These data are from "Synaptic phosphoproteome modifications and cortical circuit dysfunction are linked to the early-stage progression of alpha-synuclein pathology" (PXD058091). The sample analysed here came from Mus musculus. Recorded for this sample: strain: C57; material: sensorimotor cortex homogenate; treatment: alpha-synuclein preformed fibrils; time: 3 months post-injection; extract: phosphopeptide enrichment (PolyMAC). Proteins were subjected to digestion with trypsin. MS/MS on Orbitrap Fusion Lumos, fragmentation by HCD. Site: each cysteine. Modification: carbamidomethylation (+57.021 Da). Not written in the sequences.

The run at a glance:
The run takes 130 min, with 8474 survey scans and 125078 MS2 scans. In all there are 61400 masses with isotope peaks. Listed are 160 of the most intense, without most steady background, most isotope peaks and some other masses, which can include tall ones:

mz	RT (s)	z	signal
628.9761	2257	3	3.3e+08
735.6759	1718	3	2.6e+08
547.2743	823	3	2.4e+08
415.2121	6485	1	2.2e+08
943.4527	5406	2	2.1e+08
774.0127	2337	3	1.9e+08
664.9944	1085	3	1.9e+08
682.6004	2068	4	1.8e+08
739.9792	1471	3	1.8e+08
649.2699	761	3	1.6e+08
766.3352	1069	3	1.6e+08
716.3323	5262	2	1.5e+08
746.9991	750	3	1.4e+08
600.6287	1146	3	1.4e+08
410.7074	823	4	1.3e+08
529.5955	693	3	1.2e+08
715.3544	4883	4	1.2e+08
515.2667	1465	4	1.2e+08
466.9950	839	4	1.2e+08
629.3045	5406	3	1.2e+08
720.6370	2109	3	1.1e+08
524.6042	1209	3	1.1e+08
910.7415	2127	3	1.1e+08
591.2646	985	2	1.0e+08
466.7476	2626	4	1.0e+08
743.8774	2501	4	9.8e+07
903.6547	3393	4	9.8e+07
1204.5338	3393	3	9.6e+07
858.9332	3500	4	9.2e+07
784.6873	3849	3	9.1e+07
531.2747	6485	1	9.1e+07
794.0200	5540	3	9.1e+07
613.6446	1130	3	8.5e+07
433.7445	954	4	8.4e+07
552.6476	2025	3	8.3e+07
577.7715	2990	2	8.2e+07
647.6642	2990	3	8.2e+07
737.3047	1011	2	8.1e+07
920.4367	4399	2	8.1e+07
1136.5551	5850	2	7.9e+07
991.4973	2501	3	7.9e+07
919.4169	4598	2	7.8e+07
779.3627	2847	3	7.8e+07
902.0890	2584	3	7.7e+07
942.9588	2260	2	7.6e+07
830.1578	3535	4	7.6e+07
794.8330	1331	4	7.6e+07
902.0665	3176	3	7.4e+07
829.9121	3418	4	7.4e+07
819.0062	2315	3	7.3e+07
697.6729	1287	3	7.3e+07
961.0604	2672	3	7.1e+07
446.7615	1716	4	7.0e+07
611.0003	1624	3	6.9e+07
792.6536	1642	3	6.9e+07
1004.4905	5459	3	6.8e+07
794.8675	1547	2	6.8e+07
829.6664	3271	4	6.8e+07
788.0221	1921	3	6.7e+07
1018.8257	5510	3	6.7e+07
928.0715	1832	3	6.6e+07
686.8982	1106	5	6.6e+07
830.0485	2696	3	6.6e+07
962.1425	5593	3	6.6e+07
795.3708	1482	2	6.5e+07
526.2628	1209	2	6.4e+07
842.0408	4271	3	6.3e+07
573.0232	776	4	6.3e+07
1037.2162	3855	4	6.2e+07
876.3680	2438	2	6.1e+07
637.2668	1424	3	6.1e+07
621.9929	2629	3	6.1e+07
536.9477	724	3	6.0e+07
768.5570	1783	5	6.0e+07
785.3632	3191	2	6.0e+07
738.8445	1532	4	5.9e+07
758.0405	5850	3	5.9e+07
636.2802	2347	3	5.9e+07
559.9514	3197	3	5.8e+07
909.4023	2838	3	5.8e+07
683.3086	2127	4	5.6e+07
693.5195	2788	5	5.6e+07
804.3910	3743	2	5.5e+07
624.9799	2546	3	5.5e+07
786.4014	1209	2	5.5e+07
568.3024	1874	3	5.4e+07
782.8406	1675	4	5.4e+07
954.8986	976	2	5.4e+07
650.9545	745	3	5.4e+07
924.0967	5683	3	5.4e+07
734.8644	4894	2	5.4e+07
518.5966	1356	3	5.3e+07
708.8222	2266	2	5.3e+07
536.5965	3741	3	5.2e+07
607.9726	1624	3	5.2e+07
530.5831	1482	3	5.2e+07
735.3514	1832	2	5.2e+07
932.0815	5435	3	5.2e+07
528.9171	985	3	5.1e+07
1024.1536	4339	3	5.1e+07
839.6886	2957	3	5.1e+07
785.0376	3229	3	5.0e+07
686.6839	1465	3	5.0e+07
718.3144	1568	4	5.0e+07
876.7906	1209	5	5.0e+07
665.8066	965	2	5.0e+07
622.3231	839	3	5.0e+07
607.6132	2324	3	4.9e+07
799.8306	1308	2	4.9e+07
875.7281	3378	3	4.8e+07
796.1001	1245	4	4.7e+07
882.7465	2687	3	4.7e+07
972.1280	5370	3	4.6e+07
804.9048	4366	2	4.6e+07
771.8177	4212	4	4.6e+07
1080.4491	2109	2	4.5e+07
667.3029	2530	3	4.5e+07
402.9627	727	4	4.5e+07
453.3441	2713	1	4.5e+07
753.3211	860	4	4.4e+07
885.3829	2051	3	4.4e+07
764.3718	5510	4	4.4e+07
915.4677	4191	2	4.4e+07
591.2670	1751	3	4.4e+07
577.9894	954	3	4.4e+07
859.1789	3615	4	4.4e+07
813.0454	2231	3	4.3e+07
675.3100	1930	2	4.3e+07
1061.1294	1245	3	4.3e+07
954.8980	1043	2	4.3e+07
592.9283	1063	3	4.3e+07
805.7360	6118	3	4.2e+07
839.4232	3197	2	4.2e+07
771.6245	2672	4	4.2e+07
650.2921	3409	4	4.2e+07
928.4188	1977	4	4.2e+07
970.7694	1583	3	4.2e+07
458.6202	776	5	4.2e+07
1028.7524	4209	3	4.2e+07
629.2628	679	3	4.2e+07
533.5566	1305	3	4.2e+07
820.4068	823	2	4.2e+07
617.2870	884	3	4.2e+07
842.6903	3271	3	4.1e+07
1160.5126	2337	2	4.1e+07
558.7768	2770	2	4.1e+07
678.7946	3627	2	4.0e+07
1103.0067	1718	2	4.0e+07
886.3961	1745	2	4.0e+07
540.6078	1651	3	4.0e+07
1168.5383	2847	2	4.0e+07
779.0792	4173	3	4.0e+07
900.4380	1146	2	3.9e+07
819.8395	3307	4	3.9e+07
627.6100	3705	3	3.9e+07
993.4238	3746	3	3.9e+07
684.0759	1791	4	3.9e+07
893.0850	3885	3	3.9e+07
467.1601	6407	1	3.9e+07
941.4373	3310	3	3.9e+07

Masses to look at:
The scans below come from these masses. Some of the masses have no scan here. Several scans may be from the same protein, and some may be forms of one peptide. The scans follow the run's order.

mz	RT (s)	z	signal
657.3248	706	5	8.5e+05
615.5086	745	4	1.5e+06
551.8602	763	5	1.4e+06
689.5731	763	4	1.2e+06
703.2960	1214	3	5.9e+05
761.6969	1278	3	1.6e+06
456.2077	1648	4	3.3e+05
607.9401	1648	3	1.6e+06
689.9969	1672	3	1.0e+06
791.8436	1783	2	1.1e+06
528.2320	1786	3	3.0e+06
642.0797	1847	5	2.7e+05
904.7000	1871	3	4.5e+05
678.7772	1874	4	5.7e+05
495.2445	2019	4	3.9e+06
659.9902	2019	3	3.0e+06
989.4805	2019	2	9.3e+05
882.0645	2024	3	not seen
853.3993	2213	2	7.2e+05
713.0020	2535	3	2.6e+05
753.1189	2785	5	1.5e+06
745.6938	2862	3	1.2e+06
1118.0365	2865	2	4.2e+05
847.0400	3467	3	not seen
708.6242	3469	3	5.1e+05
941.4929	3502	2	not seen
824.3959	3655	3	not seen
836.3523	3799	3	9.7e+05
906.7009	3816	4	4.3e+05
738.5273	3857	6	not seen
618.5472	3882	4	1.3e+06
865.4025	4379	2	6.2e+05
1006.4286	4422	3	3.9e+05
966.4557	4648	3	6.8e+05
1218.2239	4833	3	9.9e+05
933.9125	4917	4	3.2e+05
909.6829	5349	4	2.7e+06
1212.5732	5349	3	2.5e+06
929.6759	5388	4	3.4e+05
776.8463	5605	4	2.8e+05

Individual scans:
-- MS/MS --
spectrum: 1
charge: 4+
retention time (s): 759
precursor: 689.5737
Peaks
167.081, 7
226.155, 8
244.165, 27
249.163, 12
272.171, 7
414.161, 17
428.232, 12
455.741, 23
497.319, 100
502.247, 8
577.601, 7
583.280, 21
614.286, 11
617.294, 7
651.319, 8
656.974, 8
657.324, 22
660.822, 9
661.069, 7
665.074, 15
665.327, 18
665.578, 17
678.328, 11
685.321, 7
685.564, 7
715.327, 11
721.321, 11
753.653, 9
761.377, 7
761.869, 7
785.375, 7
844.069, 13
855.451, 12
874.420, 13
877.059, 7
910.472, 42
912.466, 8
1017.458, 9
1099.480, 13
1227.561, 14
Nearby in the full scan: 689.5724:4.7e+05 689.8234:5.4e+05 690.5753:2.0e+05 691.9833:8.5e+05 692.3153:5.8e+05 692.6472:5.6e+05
Top hit: KGASREPGEEADKPS[+79.9663]PEPGSGDPKPR (prob. 0.90)
From: Opioid growth factor receptor-like protein 1 (Ogfrl1, Q8VE52)
What each peak is:
int(KP) 226.155
y4^2 249.163
y2 272.171
int(PGSGD) 414.161
y9^2 455.741
y4 497.319
b12^2 614.286
prec-H3PO4^4 665.074
prec-H3PO4^4 iso1 665.327
prec-H3PO4^4 iso2 665.578
b13^2 678.328
prec-NH3^4 685.321
b22^3 753.653
b15-H3PO4^2 761.377
b17-H3PO4^2 874.420
y9 910.472
b12 1227.561

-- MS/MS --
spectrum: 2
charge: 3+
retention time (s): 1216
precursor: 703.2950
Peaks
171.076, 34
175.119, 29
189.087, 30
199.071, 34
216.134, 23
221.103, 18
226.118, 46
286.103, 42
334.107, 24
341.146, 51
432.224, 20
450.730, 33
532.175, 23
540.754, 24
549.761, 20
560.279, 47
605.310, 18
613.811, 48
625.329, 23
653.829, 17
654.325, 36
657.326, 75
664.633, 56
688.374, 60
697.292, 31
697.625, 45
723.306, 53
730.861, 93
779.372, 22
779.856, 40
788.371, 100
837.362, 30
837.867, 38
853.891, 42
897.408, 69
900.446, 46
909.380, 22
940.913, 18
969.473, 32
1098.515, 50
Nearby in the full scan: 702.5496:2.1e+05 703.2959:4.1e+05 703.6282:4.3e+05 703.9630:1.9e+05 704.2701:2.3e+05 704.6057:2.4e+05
Top hit: ESSMDFSKES[+79.9663]PDKQQER (prob. 0.99)
From: Unconventional myosin-IXa (Myo9a, Q8C170)
What each peak is:
y1 175.119
a2 189.087
b2-H2O 199.071
int(SK) 216.134
b3-H2O 286.103
int(SMD) 334.107
y3 432.224
y7^2 450.730
b5-H2O 532.175
y9-H3PO4^2 549.761
y4 560.279
y10-H3PO4^2 613.811
y11-H3PO4^2 657.326
y5 688.374
prec-H2O^3 697.292
prec-H2O^3 iso1 697.625
y12-H3PO4^2 730.861
y12^2 779.856
y13-H3PO4^2 788.371
y13^2 837.362
y13^2 iso1 837.867
y14-H3PO4^2 853.891
y15-H3PO4^2 897.408
y7 900.446
y8-H3PO4 969.473
y9-H3PO4 1098.515

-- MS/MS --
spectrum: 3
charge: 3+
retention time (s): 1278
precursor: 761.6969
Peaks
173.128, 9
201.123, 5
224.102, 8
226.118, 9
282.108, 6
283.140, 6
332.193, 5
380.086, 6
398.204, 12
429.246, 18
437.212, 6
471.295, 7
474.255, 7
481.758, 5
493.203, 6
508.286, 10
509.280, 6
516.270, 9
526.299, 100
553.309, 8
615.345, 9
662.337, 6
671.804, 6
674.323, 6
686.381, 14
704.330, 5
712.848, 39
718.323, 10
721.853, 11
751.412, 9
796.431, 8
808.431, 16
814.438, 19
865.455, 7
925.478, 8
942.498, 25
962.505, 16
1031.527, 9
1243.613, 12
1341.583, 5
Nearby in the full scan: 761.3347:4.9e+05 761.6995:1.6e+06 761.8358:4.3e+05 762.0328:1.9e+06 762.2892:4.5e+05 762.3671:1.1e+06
Top hit: KSLAASGAQQPDS[+79.9663]PGGPQPPGQK (prob. 0.99)
From: Intracellular hyaluronan-binding protein 4 (Habp4, Q9JKS5)
What each peak is:
int(SL-CO) 173.128
int(SL) 201.123
int(QP) 226.118
int(GPQ) 283.140
y3 332.193
int(PDS[+79.9663]) 380.086
y4 429.246
int(PGGPQ) 437.212
b5 471.295
y10^2 481.758
y11-H3PO4^2 516.270
y5 526.299
b7 615.345
b8 686.381
y7 751.412
b9-H2O 796.431
y8 808.431
b9 814.438
y9 865.455
b10-NH3 925.478
b10 942.498
y10 962.505
y11-H3PO4 1031.527
y13-H3PO4 1243.613
y13 1341.583

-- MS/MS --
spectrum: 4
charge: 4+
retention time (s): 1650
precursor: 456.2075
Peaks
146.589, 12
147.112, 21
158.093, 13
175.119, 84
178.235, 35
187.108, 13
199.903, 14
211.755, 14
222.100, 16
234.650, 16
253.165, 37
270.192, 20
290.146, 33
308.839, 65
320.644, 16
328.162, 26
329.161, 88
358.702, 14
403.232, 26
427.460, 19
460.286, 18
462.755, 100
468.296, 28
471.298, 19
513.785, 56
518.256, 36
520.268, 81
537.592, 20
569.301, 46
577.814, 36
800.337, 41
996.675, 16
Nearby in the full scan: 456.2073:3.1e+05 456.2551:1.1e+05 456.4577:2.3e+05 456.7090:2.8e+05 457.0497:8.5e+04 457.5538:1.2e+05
Top hit: LRCDS[+79.9663]ADLRHDIDR (prob. 0.99)
From: Bcl-2-associated transcription factor 1 (Bclaf1, Q8K019)
What each peak is:
y1-NH3 158.093
y1 175.119
b2-NH3 253.165
b2 270.192
y2 290.146
y7^3 308.839
y5^2 328.162
y3 403.232
y7^2 462.755
y4 518.256
y8^2 520.268
b7-H3PO4 800.337

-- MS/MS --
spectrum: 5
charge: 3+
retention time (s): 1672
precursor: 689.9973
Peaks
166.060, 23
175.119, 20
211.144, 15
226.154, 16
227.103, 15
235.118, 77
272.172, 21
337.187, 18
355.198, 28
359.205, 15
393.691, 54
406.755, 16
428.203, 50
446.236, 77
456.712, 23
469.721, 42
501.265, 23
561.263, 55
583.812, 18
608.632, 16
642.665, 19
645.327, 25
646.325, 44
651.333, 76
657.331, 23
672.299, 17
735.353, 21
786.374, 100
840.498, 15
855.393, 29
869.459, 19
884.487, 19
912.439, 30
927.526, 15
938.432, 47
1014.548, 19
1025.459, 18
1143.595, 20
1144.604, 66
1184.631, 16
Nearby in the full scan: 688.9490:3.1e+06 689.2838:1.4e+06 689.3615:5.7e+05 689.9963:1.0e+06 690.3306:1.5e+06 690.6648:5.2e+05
Top hit: KPEKPLFSSTS[+79.9663]PQDSSPR (prob. 0.65); else KPEKPLFSS[+79.9663]TSPQDSSPR (prob. 0.20); else KPEKPLFSST[+79.9663]SPQDSSPR (prob. 0.10)
From: Nuclear factor 1 B-type (Nfib, P97863)
What each peak is for the first candidate:
y1 175.119
int(PL) 211.144
b2 226.154
int(PE) 227.103
y2 272.172
b3-H2O 337.187
b3 355.198
y3 359.205
y7^2 393.691
y8-H3PO4^2 428.203
y4 446.236
y5 561.263
prec-H3PO4^3 657.331
y6-NH3 672.299
y7 786.374
b7 840.498
b15^2 855.393
b8 927.526
b17-H2O^2 938.432
b11-H3PO4 1184.631

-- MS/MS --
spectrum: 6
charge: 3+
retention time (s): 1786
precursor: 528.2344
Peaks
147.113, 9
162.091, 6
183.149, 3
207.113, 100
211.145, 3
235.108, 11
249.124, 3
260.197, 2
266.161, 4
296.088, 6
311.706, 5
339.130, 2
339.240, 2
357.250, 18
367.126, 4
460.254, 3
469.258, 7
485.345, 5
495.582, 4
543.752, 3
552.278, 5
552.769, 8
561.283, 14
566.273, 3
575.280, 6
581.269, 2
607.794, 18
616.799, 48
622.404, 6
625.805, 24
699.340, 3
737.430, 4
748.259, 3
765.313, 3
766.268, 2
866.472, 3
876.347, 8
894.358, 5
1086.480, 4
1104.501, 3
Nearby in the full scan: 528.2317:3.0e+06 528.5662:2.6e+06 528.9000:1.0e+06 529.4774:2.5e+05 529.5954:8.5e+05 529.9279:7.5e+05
Top hit: SFES[+79.9663]DAEDHKPLK (prob. 0.99)
From: a variant or close relative of Neuronal cell adhesion molecule (Nrcam, Q810U4)
What each peak is:
y1 147.113
int(PL-CO) 183.149
a2 207.113
int(PL) 211.145
b2 235.108
y2 260.197
int(HK) 266.161
y5^2 311.706
y3-H2O 339.240
y3 357.250
y8-H2O^2 460.254
y8^2 469.258
y4 485.345
y10-H3PO4^2 561.283
y5 622.404
y11-H3PO4^2 625.805
y12-H3PO4^2 699.340
y6 737.430
y7 866.472

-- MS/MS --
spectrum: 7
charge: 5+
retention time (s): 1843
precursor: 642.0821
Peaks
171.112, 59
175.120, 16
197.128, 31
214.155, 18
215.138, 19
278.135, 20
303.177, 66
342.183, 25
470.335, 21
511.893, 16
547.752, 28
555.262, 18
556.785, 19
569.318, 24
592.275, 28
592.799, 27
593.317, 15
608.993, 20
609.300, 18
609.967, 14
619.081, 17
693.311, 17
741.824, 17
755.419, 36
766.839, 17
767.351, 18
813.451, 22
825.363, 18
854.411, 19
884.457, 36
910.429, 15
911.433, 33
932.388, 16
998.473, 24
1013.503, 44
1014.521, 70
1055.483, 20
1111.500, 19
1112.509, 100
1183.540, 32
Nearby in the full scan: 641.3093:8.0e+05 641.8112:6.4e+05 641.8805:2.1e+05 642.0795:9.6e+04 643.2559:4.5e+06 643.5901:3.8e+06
Top hit: QLGLS[+79.9663]SSHHSLDNTDFDNKDDDKHDQR as its M+2 isotope (prob. 0.15); else QLGLSS[+79.9663]SHHSLDNTDFDNKDDDKHDQR as its M+2 isotope (prob. 0.10); else QLGLSSSHHS[+79.9663]LDNTDFDNKDDDKHDQR as its M+2 isotope (prob. 0.10); else QLGLSSS[+79.9663]HHSLDNTDFDNKDDDKHDQR as its M+2 isotope (prob. 0.10); else other (prob. 0.55)
From: Protein unc-79 homolog (Unc79, Q0KK59), if the peptide is right
What each peak is for the first candidate:
y1 175.120
a2 214.155
y4^2 278.135
y2 303.177
y5^2 342.183
y4 555.262
y11^2 693.311
y12^2 766.839

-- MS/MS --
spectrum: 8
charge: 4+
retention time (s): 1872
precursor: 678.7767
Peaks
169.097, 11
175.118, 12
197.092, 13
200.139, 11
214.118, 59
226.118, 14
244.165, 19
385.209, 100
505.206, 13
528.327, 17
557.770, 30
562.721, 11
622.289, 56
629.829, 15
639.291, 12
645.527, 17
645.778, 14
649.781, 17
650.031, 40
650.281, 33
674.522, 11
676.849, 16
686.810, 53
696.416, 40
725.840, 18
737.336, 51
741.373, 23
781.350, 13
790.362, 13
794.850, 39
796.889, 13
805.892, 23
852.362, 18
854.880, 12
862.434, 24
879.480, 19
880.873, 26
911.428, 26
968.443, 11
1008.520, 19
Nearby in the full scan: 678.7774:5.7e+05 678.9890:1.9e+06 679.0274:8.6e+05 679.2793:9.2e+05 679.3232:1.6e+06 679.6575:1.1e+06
Top hit: QKFHDS[+79.9663]EGDDTEETEDYRQFR (prob. 0.90)
From: Bcl-2-associated transcription factor 1 (Bclaf1, Q8K019)
What each peak is:
y1 175.118
y5^2 385.209
y8^2 557.770
y9^2 622.289
b5-NH3 639.291
prec-NH3^4 674.522
y10^2 686.810
y11^2 737.336
y12^2 794.850
y13^2 852.362
y14^2 880.873

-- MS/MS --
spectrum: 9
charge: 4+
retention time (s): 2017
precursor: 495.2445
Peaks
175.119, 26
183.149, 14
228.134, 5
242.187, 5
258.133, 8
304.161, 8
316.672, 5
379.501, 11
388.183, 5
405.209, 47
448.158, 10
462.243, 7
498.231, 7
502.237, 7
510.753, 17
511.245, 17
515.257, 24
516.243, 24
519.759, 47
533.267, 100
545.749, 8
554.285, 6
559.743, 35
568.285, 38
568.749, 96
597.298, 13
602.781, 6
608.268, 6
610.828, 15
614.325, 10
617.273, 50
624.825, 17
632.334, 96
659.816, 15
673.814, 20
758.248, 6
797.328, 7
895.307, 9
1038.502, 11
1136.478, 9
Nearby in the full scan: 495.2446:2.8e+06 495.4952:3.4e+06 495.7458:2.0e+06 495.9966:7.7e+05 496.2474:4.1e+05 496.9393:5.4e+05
Top hit: KLHGRS[+79.9663]FDDPIVQTER (prob. 0.99)
From: Heat shock 70 kDa protein 4L (Hspa4l, P48722)
What each peak is:
y1 175.119
int(VQ) 228.134
b2 242.187
y4-H2O^2 258.133
y2 304.161
y5^2 316.672
b9^3 379.501
y3-NH3 388.183
y3 405.209
b8-H3PO4^2 462.243
y4-H2O 515.257
y4-NH3 516.243
b9-H3PO4^2 519.759
y4 533.267
b9-H2O^2 559.743
b10-H3PO4^2 568.285
b9^2 568.749
b10-H2O^2 608.268
y5-H2O 614.325
b10^2 617.273
b11-H3PO4^2 624.825
y5 632.334
b11^2 673.814
b9-H3PO4 1038.502
b9 1136.478

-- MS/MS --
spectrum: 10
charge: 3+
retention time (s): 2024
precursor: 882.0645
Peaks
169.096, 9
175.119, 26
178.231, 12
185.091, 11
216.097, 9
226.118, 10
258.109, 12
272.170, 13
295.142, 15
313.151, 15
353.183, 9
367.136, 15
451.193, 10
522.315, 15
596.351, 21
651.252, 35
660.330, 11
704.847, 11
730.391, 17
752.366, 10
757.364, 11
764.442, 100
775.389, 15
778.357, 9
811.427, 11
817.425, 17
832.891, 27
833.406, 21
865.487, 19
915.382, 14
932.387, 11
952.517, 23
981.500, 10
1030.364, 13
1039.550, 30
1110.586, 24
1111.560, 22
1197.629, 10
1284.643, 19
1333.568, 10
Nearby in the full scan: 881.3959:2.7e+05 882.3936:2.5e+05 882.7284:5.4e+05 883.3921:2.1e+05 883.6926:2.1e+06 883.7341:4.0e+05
Top hit: NHDSS[+79.9663]QPTTPSQSSASSTPAPNLPR (prob. 0.40); else NHDS[+79.9663]SQPTTPSQSSASSTPAPNLPR (prob. 0.35); else NHDSSQPTT[+79.9663]PSQSSASSTPAPNLPR (prob. 0.15)
From: Multivesicular body subunit 12B (Mvb12b, Q6KAU4)
What each peak is for the first candidate:
int(PA) 169.096
y1 175.119
int(PS) 185.091
int(SQ) 216.097
int(QP) 226.118
y2 272.170
int(PSQ-H2O) 295.142
int(PSQ) 313.151
b3 367.136
y5 596.351
b6-H3PO4 651.252
y7 764.442
y8 865.487
y9 952.517
b9-H2O 1030.364
y10 1039.550
y11 1110.586
y12 1197.629
y13 1284.643

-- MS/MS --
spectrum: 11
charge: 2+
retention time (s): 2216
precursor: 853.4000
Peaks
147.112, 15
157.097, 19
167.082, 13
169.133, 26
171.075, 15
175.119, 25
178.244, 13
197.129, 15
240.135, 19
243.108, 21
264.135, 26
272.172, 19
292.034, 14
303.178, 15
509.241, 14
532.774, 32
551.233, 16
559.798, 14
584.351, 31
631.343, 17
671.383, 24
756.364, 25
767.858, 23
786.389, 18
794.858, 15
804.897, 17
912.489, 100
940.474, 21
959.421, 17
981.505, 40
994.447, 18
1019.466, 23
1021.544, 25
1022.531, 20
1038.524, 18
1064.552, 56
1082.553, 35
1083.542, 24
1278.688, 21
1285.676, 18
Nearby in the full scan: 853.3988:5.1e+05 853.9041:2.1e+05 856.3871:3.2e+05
Top hit: QNSPVTS[+79.9663]PGSSPLAQR (prob. 0.98)
From: E3 ubiquitin-protein ligase CBL-B (Cblb, Q3TTA7)
What each peak is:
y1 175.119
b2 243.108
y2 303.178
y5 584.351
y6 671.383
y9 912.489
y10-H3PO4 981.505
y11-H3PO4 1082.553
y13-H3PO4 1278.688

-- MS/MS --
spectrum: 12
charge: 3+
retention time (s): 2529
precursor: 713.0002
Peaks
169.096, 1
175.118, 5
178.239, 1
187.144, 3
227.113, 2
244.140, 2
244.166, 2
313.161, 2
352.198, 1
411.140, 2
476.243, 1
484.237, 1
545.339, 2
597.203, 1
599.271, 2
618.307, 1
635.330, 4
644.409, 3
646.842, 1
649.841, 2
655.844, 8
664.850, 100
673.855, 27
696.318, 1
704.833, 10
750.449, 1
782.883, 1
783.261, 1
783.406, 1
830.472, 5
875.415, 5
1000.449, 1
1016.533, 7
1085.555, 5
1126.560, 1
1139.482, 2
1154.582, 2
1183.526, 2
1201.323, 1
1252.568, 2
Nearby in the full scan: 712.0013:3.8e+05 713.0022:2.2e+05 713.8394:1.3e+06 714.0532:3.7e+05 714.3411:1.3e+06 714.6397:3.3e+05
Top hit: TIHGSKSVDS[+79.9663]GIYLDSSYK (prob. 0.25); else TIHGSKS[+79.9663]VDSGIYLDSSYK (prob. 0.15); else TIHGS[+79.9663]KSVDSGIYLDSSYK (prob. 0.15); else other (prob. 0.45)
From: Caspase-3 (Casp3, P70677), if the peptide is right
What each peak is for the first candidate:
a2 187.144
b3 352.198
y4 484.237
y5 599.271
y7 875.415

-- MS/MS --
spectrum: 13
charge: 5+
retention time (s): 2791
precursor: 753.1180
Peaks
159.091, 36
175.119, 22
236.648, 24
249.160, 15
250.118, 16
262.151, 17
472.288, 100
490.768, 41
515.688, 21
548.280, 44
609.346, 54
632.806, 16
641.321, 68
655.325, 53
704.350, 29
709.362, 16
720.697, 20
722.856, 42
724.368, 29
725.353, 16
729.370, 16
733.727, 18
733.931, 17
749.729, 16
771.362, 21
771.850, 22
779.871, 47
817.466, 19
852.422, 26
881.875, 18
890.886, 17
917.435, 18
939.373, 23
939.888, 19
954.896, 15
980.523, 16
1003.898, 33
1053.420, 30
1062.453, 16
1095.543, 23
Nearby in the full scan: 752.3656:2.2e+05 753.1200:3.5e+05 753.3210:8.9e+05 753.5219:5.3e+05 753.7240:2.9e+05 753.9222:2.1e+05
Top hit: IGHHS[+79.9663]TSDDS[+79.9663]SAYRSVDEVNYWDKQDHPISR (prob. 0.10); else IGHHS[+79.9663]TSDDSSAYRS[+79.9663]VDEVNYWDKQDHPISR (prob. 0.10); else IGHHS[+79.9663]TSDDSS[+79.9663]AYRSVDEVNYWDKQDHPISR (prob. 0.10); else IGHHS[+79.9663]TS[+79.9663]DDSSAYRSVDEVNYWDKQDHPISR (prob. 0.05); else other (prob. 0.65)
From: 2-oxoisovalerate dehydrogenase subunit alpha, mitochondrial (Bckdha, P50136), if the peptide is right
What each peak is for the first candidate:
immonium W 159.091
y1 175.119
y4^2 236.648
y2 262.151
y4 472.288
y8^2 490.768
b9^2 515.688
y9^2 548.280
y5 609.346
y10-NH3^2 632.806
y10^2 641.321
y11^2 722.856
y6 724.368
y12-NH3^2 771.362
y12^2 779.871
b17-H3PO4^2 939.373
y8 980.523
b18-H3PO4^2 1003.898
y9 1095.543

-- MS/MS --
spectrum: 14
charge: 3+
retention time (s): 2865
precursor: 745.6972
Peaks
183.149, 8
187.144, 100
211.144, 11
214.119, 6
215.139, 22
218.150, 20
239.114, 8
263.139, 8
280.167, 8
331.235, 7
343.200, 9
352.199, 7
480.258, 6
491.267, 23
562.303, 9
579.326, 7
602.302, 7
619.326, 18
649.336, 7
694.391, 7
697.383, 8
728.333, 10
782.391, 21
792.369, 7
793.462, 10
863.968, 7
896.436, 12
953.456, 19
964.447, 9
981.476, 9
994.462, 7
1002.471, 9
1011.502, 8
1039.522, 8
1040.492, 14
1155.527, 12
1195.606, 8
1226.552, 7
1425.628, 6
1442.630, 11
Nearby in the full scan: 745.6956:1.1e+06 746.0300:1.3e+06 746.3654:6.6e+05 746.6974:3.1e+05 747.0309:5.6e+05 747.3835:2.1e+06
Top hit: TLQITHVSEADSGNYQCIAK (prob. 0.99)
From: Neuronal cell adhesion molecule (Nrcam, Q810U4)
What each peak is:
a2 187.144
b2 215.139
y2 218.150
int(TH) 239.114
y3 331.235
b3 343.200
int(ITH) 352.199
int(QITH) 480.258
y4 491.267
y5-NH3 602.302
y5 619.326
b6 694.391
y6 782.391
b7 793.462
y7 896.436
y8 953.456
y18-NH3^2 1002.471
y9 1040.492
b11 1195.606
y11 1226.552
y13 1442.630

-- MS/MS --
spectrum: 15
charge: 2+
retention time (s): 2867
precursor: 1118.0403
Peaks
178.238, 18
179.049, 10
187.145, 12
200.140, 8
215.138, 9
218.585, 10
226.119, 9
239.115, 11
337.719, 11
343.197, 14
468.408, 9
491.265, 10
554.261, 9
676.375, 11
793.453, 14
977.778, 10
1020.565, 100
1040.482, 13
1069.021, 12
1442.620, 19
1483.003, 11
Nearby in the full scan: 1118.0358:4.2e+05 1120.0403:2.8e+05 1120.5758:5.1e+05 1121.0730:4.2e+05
The same neutral mass as scan 14, at another charge and at about the same time. The peaks in common include that scan's b2, b3, b7, y4, y9 and y13.
Top hit: TLQITHVSEADSGNYQCIAK (prob. 0.90)
From: Neuronal cell adhesion molecule (Nrcam, Q810U4)
What each peak is:
a2 187.145
y2-H2O 200.140
b2 215.138
b3 343.197
y4 491.265
b6-H2O 676.375
b7 793.453
y9 1040.482
y13 1442.620

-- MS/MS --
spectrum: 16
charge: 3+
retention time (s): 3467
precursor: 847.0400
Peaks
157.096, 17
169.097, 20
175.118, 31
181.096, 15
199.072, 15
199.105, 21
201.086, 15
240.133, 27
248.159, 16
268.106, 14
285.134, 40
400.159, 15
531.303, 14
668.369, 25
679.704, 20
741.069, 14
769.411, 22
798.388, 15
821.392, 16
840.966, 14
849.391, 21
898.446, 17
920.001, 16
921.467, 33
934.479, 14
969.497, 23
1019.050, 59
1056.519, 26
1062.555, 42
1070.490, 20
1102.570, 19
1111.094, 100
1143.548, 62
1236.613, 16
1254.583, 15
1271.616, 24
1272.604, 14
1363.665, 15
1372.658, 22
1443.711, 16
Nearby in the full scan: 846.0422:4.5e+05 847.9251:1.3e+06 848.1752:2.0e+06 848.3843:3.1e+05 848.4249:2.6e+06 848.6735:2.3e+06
Top hit: FHDTSS[+79.9663]PLMATQSSAETHWAVR (prob. 0.70); else FHDTS[+79.9663]SPLMATQSSAETHWAVR (prob. 0.15); else FHDT[+79.9663]SSPLMATQSSAETHWAVR (prob. 0.10)
From: Epidermal growth factor receptor substrate 15-like 1 (Eps15l1, Q60902)
What each peak is for the first candidate:
y1 175.118
b2 285.134
b3 400.159
y4 531.303
y5 668.369
y6 769.411
y7 898.446
y8 969.497
y9 1056.519
y19^2 1070.490
y10 1143.548
y11-NH3 1254.583
y11 1271.616
y12 1372.658
y13 1443.711

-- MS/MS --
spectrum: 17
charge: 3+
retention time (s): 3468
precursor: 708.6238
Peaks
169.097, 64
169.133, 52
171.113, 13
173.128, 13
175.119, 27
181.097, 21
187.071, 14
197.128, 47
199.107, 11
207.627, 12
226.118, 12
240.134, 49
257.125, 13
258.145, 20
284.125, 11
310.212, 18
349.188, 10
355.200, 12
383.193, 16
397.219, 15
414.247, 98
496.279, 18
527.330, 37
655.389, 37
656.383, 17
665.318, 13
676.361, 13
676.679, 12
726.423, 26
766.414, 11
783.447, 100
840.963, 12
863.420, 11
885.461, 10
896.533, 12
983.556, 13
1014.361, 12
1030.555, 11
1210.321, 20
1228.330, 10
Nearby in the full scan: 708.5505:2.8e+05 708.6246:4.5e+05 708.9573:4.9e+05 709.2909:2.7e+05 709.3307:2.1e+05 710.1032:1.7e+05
Top hit: [+42.0106]-MEKS[+79.9663]S[+79.9663]SCESLGAQLPAAR (prob. 0.30); else [+42.0106]-MEKSS[+79.9663]S[+79.9663]CESLGAQLPAAR (prob. 0.30); else [+42.0106]-MEKS[+79.9663]SS[+79.9663]CESLGAQLPAAR (prob. 0.30)
From: Phosphatidylinositol-3,5-bisphosphate 3-phosphatase MTMR2 (Mtmr2, Q9Z2D1)
What each peak is for the first candidate:
int(PA) 169.097
int(LG) 171.113
y1 175.119
y4^2 207.627
int(PAA) 240.134
int(GAQ) 257.125
int(EK) 258.145
y7-NH3^2 355.200
y4-NH3 397.219
y4 414.247
y5 527.330
y6 655.389
y7 726.423
y8-NH3 766.414
y8 783.447
y9 896.533
y10 983.556
b9-H2O 1210.321
b9 1228.330

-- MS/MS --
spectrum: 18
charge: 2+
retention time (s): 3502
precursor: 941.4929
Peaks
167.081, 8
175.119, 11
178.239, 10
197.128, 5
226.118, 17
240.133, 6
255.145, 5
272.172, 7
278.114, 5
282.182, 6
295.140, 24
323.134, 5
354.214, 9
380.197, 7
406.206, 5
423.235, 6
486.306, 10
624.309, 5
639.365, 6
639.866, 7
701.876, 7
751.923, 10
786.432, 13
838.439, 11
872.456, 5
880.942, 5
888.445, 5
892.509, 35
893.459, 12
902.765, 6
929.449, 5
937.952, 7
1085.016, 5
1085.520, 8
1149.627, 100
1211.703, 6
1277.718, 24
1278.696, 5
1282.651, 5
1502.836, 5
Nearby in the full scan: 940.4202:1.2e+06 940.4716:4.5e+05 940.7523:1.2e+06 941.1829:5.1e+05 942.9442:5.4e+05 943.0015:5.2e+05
Top hit: VLS[+79.9663]PQKPTITLSAYQR (prob. 0.90)
From: Nuclear pore complex protein Nup88 (Nup88, Q8CEC0)
What each peak is:
y1 175.119
int(PQ) 226.118
b3-H3PO4 282.182
int(PQK) 354.214
y5 624.309
y11^2 639.365
y11^2 iso1 639.866
y13^2 751.923
y14-H3PO4^2 786.432
y7 838.439
prec-H3PO4^2 892.509
y10 1149.627
y11 1277.718
y13 1502.836

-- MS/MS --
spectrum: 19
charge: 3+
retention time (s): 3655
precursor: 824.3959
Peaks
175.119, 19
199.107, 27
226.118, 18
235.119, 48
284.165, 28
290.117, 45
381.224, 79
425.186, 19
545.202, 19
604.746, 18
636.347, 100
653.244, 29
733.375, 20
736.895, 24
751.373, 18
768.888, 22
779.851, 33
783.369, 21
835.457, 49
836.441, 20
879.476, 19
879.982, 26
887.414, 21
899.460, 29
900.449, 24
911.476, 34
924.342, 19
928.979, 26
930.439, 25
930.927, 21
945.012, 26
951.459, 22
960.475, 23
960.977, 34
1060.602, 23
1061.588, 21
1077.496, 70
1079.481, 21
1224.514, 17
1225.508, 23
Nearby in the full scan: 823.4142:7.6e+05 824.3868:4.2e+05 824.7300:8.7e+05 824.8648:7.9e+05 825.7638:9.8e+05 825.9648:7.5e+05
Top hit: TGMYVATLAGSQS[+79.9663]PKPLM[+15.9949]VHMR (prob. 0.50); else TGMYVATLAGSQS[+79.9663]PKPLMVHM[+15.9949]R (prob. 0.30); else TGMYVATLAGS[+79.9663]QSPKPLM[+15.9949]VHMR (prob. 0.10)
From: Sodium-dependent proline transporter (Slc6a7, Q6PGE7)
What each peak is for the first candidate:
y1 175.119
b3 290.117
y13-H3PO4^2 733.375
y14-H3PO4^2 768.888
y7-CH4SO 835.457
y7 899.460
y17-H3PO4^2 911.476
y17-H2O^2 951.459
y17^2 960.475
y17^2 iso1 960.977
y9-CH4SO 1060.602

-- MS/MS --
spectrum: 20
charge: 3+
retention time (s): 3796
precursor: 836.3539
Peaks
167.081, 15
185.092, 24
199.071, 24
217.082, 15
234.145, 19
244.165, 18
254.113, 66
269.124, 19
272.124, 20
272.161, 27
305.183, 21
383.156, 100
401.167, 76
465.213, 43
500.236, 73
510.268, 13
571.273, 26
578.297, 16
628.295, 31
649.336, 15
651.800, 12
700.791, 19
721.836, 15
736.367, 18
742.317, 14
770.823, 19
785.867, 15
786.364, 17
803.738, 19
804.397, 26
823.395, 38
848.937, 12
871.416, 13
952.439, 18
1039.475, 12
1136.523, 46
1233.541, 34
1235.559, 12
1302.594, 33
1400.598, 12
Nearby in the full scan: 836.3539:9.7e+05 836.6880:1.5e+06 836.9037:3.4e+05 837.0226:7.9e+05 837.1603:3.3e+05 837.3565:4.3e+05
Top hit: [+42.0106]-AASEVAGLGAGT[+79.9663]PS[+79.9663]PSESSALCASK (prob. 0.99)
From: RING finger protein 214 (Rnf214, Q8BFU3)
What each peak is:
b2-H2O 167.081
b2 185.092
int(SE-H2O) 199.071
int(SE) 217.082
y2 234.145
b3-H2O 254.113
b3 272.124
int(SAL) 272.161
y3 305.183
b4-H2O 383.156
b4 401.167
y4 465.213
b5 500.236
b6 571.273
y5 578.297
b7 628.295
y6 649.336
y13-H3PO4^2 651.800
y13^2 700.791
y7 736.367
y14-H3PO4^2 742.317
y15-H3PO4^2 770.823
y8 823.395
y9 952.439
y10 1039.475
y11 1136.523
y13-H3PO4 1302.594

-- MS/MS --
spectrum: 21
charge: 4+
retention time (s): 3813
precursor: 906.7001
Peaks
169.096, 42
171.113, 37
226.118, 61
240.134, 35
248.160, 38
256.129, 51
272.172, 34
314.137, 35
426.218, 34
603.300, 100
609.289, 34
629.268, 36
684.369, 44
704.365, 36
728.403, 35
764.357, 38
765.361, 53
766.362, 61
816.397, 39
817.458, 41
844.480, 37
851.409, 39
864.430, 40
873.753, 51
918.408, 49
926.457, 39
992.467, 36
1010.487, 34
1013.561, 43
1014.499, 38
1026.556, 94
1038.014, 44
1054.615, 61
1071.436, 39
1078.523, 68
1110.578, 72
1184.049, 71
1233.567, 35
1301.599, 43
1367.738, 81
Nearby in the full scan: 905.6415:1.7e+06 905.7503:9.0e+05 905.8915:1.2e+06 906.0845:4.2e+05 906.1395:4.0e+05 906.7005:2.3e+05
Top hit: RHSGTSPQAS[+79.9663]PALLTEEGSPTAPTDPILKPEETK as its M+1 isotope (prob. 0.40); else RHSGTS[+79.9663]PQASPALLTEEGSPTAPTDPILKPEETK as its M+1 isotope (prob. 0.15); else other (prob. 0.45)
From: Serine/threonine-protein kinase LMTK2 (Lmtk2, Q3TYD6), if the peptide is right
What each peak is for the first candidate:
y2 248.160
b8^2 426.218
y5 603.300
b12^2 629.268
y12^2 684.369
y7 844.480
b8 851.409
y9 1054.615
b10-H2O 1071.436
y12 1367.738

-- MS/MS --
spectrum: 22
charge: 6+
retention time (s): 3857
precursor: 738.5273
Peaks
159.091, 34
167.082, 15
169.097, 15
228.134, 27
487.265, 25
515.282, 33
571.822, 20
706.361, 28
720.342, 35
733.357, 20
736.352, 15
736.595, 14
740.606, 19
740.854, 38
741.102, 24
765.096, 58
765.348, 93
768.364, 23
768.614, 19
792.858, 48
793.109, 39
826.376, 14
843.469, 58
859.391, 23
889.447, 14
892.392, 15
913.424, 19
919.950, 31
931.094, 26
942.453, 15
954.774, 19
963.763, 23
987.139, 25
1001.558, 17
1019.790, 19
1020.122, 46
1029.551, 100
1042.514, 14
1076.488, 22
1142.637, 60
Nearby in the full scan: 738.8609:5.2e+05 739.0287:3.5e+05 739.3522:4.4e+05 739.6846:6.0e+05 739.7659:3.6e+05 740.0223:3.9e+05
Top hit: LIRPEYAWIVQPASGAVSDRPGAS[+79.9663]PKRNHDGECTAAPTNR as its M+1 isotope (prob. 0.30); else LIRPEYAWIVQPAS[+79.9663]GAVSDRPGASPKRNHDGECTAAPTNR as its M+1 isotope (prob. 0.10); else LIRPEYAWIVQPASGAVS[+79.9663]DRPGASPKRNHDGECTAAPTNR as its M+1 isotope (prob. 0.10); else LIRPEYAWIVQPAS[+79.9663]GAVSDRPGASPKRN[+0.9840]HDGECTAAPTNR (prob. 0.05); else other (prob. 0.45)
From: Nuclear pore complex protein Nup160 (Nup160, Q9Z0W3), if the peptide is right
What each peak is for the first candidate:
immonium W 159.091
int(GAV) 228.134
y4 487.265
b8^2 515.282
b9^2 571.822
b7 843.469
a8 1001.558
b8 1029.551
y10 1076.488
b9 1142.637

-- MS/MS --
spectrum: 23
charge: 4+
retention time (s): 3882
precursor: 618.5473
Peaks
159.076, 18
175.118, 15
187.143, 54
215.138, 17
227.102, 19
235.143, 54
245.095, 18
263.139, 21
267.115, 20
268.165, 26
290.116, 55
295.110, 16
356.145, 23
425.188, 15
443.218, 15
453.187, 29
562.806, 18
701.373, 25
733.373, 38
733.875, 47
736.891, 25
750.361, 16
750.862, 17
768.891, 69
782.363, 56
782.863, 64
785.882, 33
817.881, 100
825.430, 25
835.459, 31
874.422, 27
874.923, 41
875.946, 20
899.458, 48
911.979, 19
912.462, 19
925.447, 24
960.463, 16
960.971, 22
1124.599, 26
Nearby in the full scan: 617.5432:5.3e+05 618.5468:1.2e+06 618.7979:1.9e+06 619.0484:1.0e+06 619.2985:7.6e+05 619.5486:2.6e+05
Top hit: TGMYVATLAGSQS[+79.9663]PKPLM[+15.9949]VHMR (prob. 0.75); else TGMYVATLAGS[+79.9663]QSPKPLM[+15.9949]VHMR (prob. 0.20)
From: Sodium-dependent proline transporter (Slc6a7, Q6PGE7)
What each peak is for the first candidate:
b2 159.076
y1 175.118
int(TL-CO) 187.143
int(TL) 215.138
int(YV-CO) 235.143
int(YV) 263.139
int(MY-CO) 267.115
b3 290.116
int(MY) 295.110
y3 443.218
y9^2 562.806
y13-H3PO4^2 733.373
y13-H3PO4^2 iso1 733.875
y13-CH4SO^2 750.361
y13-CH4SO^2 iso1 750.862
y14-H3PO4^2 768.891
y13^2 782.363
y13^2 iso1 782.863
y14-CH4SO^2 785.882
y14^2 817.881
y15-H3PO4^2 825.430
y7-CH4SO 835.459
y15^2 874.422
y15^2 iso1 874.923
y7 899.458
y17^2 960.463
y17^2 iso1 960.971
y9 1124.599

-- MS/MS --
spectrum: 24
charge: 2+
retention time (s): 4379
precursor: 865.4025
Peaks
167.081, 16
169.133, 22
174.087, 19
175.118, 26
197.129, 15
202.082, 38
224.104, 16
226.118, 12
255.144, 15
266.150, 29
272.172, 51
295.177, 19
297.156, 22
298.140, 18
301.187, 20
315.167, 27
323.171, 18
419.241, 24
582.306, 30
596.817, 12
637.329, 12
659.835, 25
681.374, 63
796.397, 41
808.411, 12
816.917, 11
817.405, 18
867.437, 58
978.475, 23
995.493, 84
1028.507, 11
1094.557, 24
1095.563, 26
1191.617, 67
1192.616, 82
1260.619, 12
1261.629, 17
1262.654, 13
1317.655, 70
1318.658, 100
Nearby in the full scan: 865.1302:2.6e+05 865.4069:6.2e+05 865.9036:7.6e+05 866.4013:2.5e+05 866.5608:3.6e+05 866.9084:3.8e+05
Top hit: NSLGS[+79.9663]PVQADVYFPR (prob. 0.99)
From: Galectin-related protein (Lgalsl, Q8VED9)
What each peak is:
int(PV-CO) 169.133
a2 174.087
y1 175.118
int(PV) 197.129
b2 202.082
y2-NH3 255.144
y2 272.172
b3-H2O 297.156
b3-NH3 298.140
b3 315.167
y3 419.241
y4 582.306
b7-H3PO4 637.329
y5 681.374
y6 796.397
y7 867.437
y8-NH3 978.475
y8 995.493
y9 1094.557
y9 iso1 1095.563
y10 1191.617
y10 iso1 1192.616
y12-H3PO4 1317.655
y12-H3PO4 iso1 1318.658

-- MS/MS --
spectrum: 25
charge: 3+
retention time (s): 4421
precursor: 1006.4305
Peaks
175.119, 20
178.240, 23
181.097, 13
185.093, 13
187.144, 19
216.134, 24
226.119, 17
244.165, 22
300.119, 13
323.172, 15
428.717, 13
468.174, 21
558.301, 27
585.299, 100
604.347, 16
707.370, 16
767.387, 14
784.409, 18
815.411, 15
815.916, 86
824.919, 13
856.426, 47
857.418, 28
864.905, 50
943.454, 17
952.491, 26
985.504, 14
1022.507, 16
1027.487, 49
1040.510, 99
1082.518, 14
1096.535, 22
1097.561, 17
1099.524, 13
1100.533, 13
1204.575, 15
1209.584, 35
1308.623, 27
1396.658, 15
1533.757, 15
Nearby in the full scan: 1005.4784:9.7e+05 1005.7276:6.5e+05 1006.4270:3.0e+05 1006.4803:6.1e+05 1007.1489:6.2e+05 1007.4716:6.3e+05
Top hit: TISIDENMEPS[+79.9663]PTGDFYPSPNSPAAGSR (prob. 0.30); else TIS[+79.9663]IDENMEPSPTGDFYPSPNSPAAGSR (prob. 0.10); else T[+79.9663]ISIDENMEPSPTGDFYPSPNSPAAGSR (prob. 0.10); else TISIDENMEPSPTGDFY[+79.9663]PSPNSPAAGSR (prob. 0.05); else other (prob. 0.45)
From: Nuclear factor 1 B-type (Nfib, P97863), if the peptide is right
What each peak is for the first candidate:
y1 175.119
a2 187.144
y7^2 323.172
y9^2 428.717
y6 558.301
y9 856.426
y10 943.454
y11-H2O 1022.507
y11 1040.510

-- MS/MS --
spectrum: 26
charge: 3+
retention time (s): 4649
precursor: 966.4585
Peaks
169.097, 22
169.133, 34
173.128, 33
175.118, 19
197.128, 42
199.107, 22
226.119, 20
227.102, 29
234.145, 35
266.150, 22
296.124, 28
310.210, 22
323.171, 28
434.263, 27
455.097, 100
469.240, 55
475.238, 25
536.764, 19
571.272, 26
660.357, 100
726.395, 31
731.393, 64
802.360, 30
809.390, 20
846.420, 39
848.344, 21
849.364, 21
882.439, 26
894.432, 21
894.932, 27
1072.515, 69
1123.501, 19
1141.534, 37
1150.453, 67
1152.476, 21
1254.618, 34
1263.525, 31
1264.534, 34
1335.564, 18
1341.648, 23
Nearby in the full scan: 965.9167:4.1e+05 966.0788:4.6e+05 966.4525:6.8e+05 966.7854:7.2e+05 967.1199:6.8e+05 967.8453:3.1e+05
Top hit: SLGTGAPVIESPYGESIS[+79.9663]PEDAPESISK (prob. 0.90)
From: BetaCstF-64 variant 3 (Cstf2, B3V097)
What each peak is:
int(AP) 169.097
int(PV-CO) 169.133
a2 173.128
int(PV) 197.128
int(PE-CO) 199.107
int(GAP) 226.119
int(PE) 227.102
y2 234.145
int(PVI) 310.210
y4 434.263
b6-H2O 469.240
y10^2 536.764
y11-H3PO4^2 571.272
y6 660.357
y7 731.393
y8 846.420
y10 1072.515
y11-H3PO4 1141.534
y12-NH3 1335.564
y13-H3PO4 1341.648

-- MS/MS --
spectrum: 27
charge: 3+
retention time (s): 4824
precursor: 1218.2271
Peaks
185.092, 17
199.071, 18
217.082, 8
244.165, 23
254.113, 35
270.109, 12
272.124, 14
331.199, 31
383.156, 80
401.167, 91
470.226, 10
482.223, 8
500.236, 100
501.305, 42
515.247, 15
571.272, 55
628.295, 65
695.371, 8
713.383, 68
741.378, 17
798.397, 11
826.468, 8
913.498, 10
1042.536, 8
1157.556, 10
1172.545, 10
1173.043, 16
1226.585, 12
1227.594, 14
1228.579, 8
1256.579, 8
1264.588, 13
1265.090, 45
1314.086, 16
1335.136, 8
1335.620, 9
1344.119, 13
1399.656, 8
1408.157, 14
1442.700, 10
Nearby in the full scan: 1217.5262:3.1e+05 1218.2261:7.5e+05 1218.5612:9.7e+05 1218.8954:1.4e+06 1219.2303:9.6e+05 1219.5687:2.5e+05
Top hit: [+42.0106]-AASEVAGLGAGTPSPSESSALCASKS[+79.9663]DESLPDGLSPK (prob. 0.50); else [+42.0106]-AASEVAGLGAGTPSPSESSALCAS[+79.9663]KSDESLPDGLSPK (prob. 0.10); else [+42.0106]-AASEVAGLGAGTPS[+79.9663]PSESSALCASKSDESLPDGLSPK (prob. 0.10); else [+42.0106]-AASEVAGLGAGTPSPS[+79.9663]ESSALCASKSDESLPDGLSPK (prob. 0.10); else other (prob. 0.20)
From: RING finger protein 214 (Rnf214, Q8BFU3), if the peptide is right
What each peak is for the first candidate:
b2 185.092
int(SE-H2O) 199.071
int(SE) 217.082
y2 244.165
b3-H2O 254.113
int(PDG) 270.109
b3 272.124
y3 331.199
b4-H2O 383.156
b4 401.167
int(PDGLS) 470.226
b5-H2O 482.223
b5 500.236
y5 501.305
b6 571.272
b7 628.295
y7-H2O 695.371
y7 713.383
b8 741.378
b9 798.397
y8 826.468
y9 913.498
y10 1042.536
y23-H3PO4^2 1172.545
y23-H3PO4^2 iso1 1173.043
y12-H3PO4 1226.585
y12-H3PO4 iso1 1227.594
y25-H3PO4^2 1264.588

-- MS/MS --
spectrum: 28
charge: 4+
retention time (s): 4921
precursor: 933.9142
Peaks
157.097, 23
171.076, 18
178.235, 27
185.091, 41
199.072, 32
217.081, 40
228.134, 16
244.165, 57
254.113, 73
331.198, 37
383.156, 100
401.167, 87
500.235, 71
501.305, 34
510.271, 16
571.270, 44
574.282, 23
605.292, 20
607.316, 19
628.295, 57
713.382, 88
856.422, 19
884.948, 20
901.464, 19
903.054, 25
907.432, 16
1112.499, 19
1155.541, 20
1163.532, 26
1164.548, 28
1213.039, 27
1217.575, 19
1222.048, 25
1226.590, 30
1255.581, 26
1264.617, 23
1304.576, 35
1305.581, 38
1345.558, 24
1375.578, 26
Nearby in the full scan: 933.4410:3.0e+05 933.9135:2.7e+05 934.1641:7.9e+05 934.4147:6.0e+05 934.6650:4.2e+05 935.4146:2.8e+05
Top hit: [+42.0106]-AASEVAGLGAGTPS[+79.9663]PSESSALCASKSDES[+79.9663]LPDGLSPK (prob. 0.25); else [+42.0106]-AASEVAGLGAGTPS[+79.9663]PSESSALCASKS[+79.9663]DESLPDGLSPK (prob. 0.10); else [+42.0106]-AASEVAGLGAGTPSPS[+79.9663]ESSALCASKSDES[+79.9663]LPDGLSPK (prob. 0.05); else [+42.0106]-AASEVAGLGAGTPSPSES[+79.9663]SALCASKSDES[+79.9663]LPDGLSPK (prob. 0.05); else other (prob. 0.55)
From: RING finger protein 214 (Rnf214, Q8BFU3), if the peptide is right
What each peak is for the first candidate:
a2 157.097
b2 185.091
int(SE-H2O) 199.072
int(SE) 217.081
int(VAG) 228.134
y2 244.165
b3-H2O 254.113
y3 331.198
b4-H2O 383.156
b4 401.167
b5 500.235
y5 501.305
b6 571.270
b7 628.295
y7 713.382
y23-NH3^2 1213.039
y12-H3PO4 1226.590
y25-H3PO4^2 1304.576

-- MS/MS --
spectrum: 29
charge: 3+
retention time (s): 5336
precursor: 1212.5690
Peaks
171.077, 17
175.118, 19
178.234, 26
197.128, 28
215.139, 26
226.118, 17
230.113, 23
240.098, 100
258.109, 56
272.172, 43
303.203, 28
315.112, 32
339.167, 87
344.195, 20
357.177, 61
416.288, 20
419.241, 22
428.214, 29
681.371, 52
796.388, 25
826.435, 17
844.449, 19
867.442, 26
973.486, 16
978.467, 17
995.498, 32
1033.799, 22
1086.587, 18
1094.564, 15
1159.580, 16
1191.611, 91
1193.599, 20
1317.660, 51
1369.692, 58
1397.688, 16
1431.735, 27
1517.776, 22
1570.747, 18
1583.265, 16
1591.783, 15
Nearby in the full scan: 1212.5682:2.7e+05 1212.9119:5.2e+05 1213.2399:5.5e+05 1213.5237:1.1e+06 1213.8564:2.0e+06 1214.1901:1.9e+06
Relative to scan 24, the neutral mass is about 1905.89 Da heavier. The peaks in common include that scan's y1, y2, y3, y5, y7, y8, y9 and y10.
Top hit: [+42.0106]-AGSVADSDAVVKLDDGHLNNSLGS[+79.9663]PVQADVYFPR (prob. 0.90)
From: Galectin-related protein (Lgalsl, Q8VED9)
What each peak is:
b2 171.077
y1 175.118
int(PV) 197.128
a3 230.113
b3-H2O 240.098
b3 258.109
y2 272.172
b4-H2O 339.167
b4 357.177
y3 419.241
b5 428.214
y5 681.371
y7 867.442
y8-NH3 978.467
y8 995.498
y9 1094.564
y10 1191.611
y12-H3PO4 1317.660
y14-H3PO4 1517.776

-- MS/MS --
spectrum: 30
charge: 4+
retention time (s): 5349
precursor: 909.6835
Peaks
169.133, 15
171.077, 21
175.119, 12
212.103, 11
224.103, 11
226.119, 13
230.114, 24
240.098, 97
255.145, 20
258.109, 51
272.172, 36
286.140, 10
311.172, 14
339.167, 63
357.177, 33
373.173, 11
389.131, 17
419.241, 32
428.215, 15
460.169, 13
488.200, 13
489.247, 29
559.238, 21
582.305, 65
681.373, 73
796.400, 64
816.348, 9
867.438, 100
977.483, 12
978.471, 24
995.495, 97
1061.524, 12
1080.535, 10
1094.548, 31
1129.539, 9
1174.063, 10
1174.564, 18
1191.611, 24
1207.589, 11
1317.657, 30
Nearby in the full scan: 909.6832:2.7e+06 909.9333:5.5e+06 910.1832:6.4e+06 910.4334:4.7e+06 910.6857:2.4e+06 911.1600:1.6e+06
The same neutral mass as scan 29, in a different charge state and at about the same time. Recurring here: that scan's b5, y1, y2, y3, y5, y7, y8 and y10.
Top hit: [+42.0106]-AGSVADSDAVVKLDDGHLNNSLGS[+79.9663]PVQADVYFPR (prob. 0.75); else [+42.0106]-AGSVADSDAVVKLDDGHLNNS[+79.9663]LGSPVQADVYFPR (prob. 0.05); else [+42.0106]-AGSVADS[+79.9663]DAVVKLDDGHLNNSLGSPVQADVYFPR (prob. 0.05)
From: Galectin-related protein (Lgalsl, Q8VED9)
What each peak is for the first candidate:
b2 171.077
y1 175.119
a3 230.114
b3-H2O 240.098
y2-NH3 255.145
b3 258.109
y2 272.172
int(VAD) 286.140
b4-H2O 339.167
b4 357.177
int(SVAD) 373.173
int(ADSD) 389.131
y3 419.241
b5 428.215
y8-H2O^2 489.247
y4 582.305
y5 681.373
y6 796.400
y7 867.438
y8-H2O 977.483
y8-NH3 978.471
y8 995.495
b24-H3PO4^2 1174.063
b24-H3PO4^2 iso1 1174.564
y10 1191.611
y12-H3PO4 1317.657

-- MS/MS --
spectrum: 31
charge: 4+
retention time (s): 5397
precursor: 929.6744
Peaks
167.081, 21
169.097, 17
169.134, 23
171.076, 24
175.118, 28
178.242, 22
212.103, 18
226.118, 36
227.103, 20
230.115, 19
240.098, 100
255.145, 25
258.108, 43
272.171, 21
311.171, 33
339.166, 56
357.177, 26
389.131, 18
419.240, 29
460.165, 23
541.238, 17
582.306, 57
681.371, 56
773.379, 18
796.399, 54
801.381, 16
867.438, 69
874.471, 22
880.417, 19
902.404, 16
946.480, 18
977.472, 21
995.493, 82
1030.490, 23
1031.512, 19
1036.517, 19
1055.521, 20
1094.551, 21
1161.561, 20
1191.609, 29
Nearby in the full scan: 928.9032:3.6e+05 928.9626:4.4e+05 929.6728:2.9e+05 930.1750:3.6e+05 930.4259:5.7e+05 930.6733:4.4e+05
Top hit: [+42.0106]-AGSVADS[+79.9663]DAVVKLDDGHLNNSLGS[+79.9663]PVQADVYFPR (prob. 0.35); else [+42.0106]-AGSVADSDAVVKLDDGHLNNS[+79.9663]LGS[+79.9663]PVQADVYFPR (prob. 0.35); else [+42.0106]-AGSVADS[+79.9663]DAVVKLDDGHLNNS[+79.9663]LGSPVQADVYFPR (prob. 0.20)
From: Galectin-related protein (Lgalsl, Q8VED9)
What each peak is for the first candidate:
b2 171.076
y1 175.118
a3 230.115
b3-H2O 240.098
y2-NH3 255.145
b3 258.108
y2 272.171
b4-H2O 339.166
b4 357.177
y3 419.240
y4 582.306
y5 681.371
y6 796.399
y7 867.438
y8 995.493
y9 1094.551
y10 1191.609

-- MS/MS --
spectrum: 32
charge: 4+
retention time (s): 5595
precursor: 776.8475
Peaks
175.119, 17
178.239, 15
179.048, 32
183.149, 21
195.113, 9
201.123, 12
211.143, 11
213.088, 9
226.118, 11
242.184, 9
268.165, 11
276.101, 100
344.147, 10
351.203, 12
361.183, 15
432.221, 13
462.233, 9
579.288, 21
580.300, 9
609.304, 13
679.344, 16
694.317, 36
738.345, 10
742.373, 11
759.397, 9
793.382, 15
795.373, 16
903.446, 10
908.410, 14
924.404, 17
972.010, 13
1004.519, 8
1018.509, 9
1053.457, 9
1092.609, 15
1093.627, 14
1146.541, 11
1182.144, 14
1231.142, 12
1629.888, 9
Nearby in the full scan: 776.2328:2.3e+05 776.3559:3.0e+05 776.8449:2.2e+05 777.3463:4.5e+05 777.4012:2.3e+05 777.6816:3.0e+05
Top hit: KPITPDLLMT[+79.9663]PS[+79.9663]DQGDVDLDVDFAADR (prob. 0.45); else KPIT[+79.9663]PDLLMTPS[+79.9663]DQGDVDLDVDFAADR (prob. 0.40); else KPIT[+79.9663]PDLLMT[+79.9663]PSDQGDVDLDVDFAADR (prob. 0.05)
From: Sodium-dependent proline transporter (Slc6a7, Q6PGE7)
What each peak is for the first candidate:
y1 175.119
int(DLD) 344.147
y3 361.183
y4 432.221
y5 579.288
y6 694.317
y7 793.382
y8 908.410
b10-H3PO4 1092.609

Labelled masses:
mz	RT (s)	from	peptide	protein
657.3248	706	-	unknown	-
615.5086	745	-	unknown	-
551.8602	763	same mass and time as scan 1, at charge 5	KGASREPGEEADKPS[+79.9663]PEPGSGDPKPR	Ogfrl1
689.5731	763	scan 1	KGASREPGEEADKPS[+79.9663]PEPGSGDPKPR	Ogfrl1
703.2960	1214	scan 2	ESSMDFSKES[+79.9663]PDKQQER	Myo9a
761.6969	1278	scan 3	KSLAASGAQQPDS[+79.9663]PGGPQPPGQK	Habp4
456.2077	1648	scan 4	LRCDS[+79.9663]ADLRHDIDR	Bclaf1
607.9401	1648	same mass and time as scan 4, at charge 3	LRCDS[+79.9663]ADLRHDIDR	Bclaf1
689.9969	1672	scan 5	KPEKPLFSSTS[+79.9663]PQDSSPR (site uncertain)	Nfib
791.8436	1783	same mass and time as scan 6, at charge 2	SFES[+79.9663]DAEDHKPLK	a variant or close relative of Nrcam
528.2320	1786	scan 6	SFES[+79.9663]DAEDHKPLK	a variant or close relative of Nrcam
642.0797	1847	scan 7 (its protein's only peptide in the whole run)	QLGLS[+79.9663]SSHHSLDNTDFDNKDDDKHDQR as its M+2 isotope (only a guess)	Unc79, if the peptide is right (rests on one peptide)
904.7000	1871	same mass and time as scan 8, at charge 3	QKFHDS[+79.9663]EGDDTEETEDYRQFR	Bclaf1
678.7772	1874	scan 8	QKFHDS[+79.9663]EGDDTEETEDYRQFR	Bclaf1
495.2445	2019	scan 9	KLHGRS[+79.9663]FDDPIVQTER	Hspa4l
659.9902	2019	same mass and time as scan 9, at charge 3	KLHGRS[+79.9663]FDDPIVQTER	Hspa4l
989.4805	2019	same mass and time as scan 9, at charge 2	KLHGRS[+79.9663]FDDPIVQTER	Hspa4l
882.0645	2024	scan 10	NHDSS[+79.9663]QPTTPSQSSASSTPAPNLPR (site uncertain)	Mvb12b
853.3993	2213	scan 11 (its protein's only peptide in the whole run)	QNSPVTS[+79.9663]PGSSPLAQR	Cblb (rests on one peptide)
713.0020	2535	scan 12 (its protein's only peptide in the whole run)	TIHGSKSVDS[+79.9663]GIYLDSSYK (only a guess)	Casp3, if the peptide is right (rests on one peptide)
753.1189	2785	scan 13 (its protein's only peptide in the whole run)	IGHHS[+79.9663]TSDDS[+79.9663]SAYRSVDEVNYWDKQDHPISR (only a guess)	Bckdha, if the peptide is right (rests on one peptide)
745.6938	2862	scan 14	TLQITHVSEADSGNYQCIAK	Nrcam
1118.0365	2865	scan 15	TLQITHVSEADSGNYQCIAK	Nrcam
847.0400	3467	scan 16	FHDTSS[+79.9663]PLMATQSSAETHWAVR (site uncertain)	Eps15l1
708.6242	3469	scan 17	[+42.0106]-MEKS[+79.9663]S[+79.9663]SCESLGAQLPAAR (site uncertain)	Mtmr2
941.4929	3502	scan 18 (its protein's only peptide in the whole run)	VLS[+79.9663]PQKPTITLSAYQR	Nup88 (rests on one peptide)
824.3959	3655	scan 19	TGMYVATLAGSQS[+79.9663]PKPLM[+15.9949]VHMR (site uncertain)	Slc6a7
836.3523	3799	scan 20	[+42.0106]-AASEVAGLGAGT[+79.9663]PS[+79.9663]PSESSALCASK	Rnf214
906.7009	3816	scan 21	RHSGTSPQAS[+79.9663]PALLTEEGSPTAPTDPILKPEETK as its M+1 isotope (only a guess)	Lmtk2, if the peptide is right
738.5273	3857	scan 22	LIRPEYAWIVQPASGAVSDRPGAS[+79.9663]PKRNHDGECTAAPTNR as its M+1 isotope (only a guess)	Nup160, if the peptide is right
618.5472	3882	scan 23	TGMYVATLAGSQS[+79.9663]PKPLM[+15.9949]VHMR (site uncertain)	Slc6a7
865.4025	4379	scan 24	NSLGS[+79.9663]PVQADVYFPR	Lgalsl
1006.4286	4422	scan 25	TISIDENMEPS[+79.9663]PTGDFYPSPNSPAAGSR (only a guess)	Nfib, if the peptide is right
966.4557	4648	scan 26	SLGTGAPVIESPYGESIS[+79.9663]PEDAPESISK	Cstf2
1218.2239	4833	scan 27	[+42.0106]-AASEVAGLGAGTPSPSESSALCASKS[+79.9663]DESLPDGLSPK (only a guess)	Rnf214, if the peptide is right
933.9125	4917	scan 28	[+42.0106]-AASEVAGLGAGTPS[+79.9663]PSESSALCASKSDES[+79.9663]LPDGLSPK (only a guess)	Rnf214, if the peptide is right
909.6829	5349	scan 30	[+42.0106]-AGSVADSDAVVKLDDGHLNNSLGS[+79.9663]PVQADVYFPR (site uncertain)	Lgalsl
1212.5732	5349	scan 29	[+42.0106]-AGSVADSDAVVKLDDGHLNNSLGS[+79.9663]PVQADVYFPR	Lgalsl
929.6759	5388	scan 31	[+42.0106]-AGSVADS[+79.9663]DAVVKLDDGHLNNSLGS[+79.9663]PVQADVYFPR (site uncertain)	Lgalsl
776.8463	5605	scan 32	KPITPDLLMT[+79.9663]PS[+79.9663]DQGDVDLDVDFAADR (site uncertain)	Slc6a7

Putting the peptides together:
- Scans 4 and 8: 2 peptides of Bcl-2-associated transcription factor 1 (Bclaf1, Q8K019). These scans cover residues 390-410 and 684-697 of its 919 residues.
- Scans 6, 14 and 15: 2 peptides of Neuronal cell adhesion molecule (Nrcam, Q810U4) or of its close relatives.
- Scans 19, 23 and 32: 2 peptides of Sodium-dependent proline transporter (Slc6a7, Q6PGE7). These scans cover residues 11-37 and 588-609 of its 637 residues.
- Scans 24, 29, 30 and 31: 2 peptides of Galectin-related protein (Lgalsl, Q8VED9). These scans cover residues 2-35 of its 172 residues.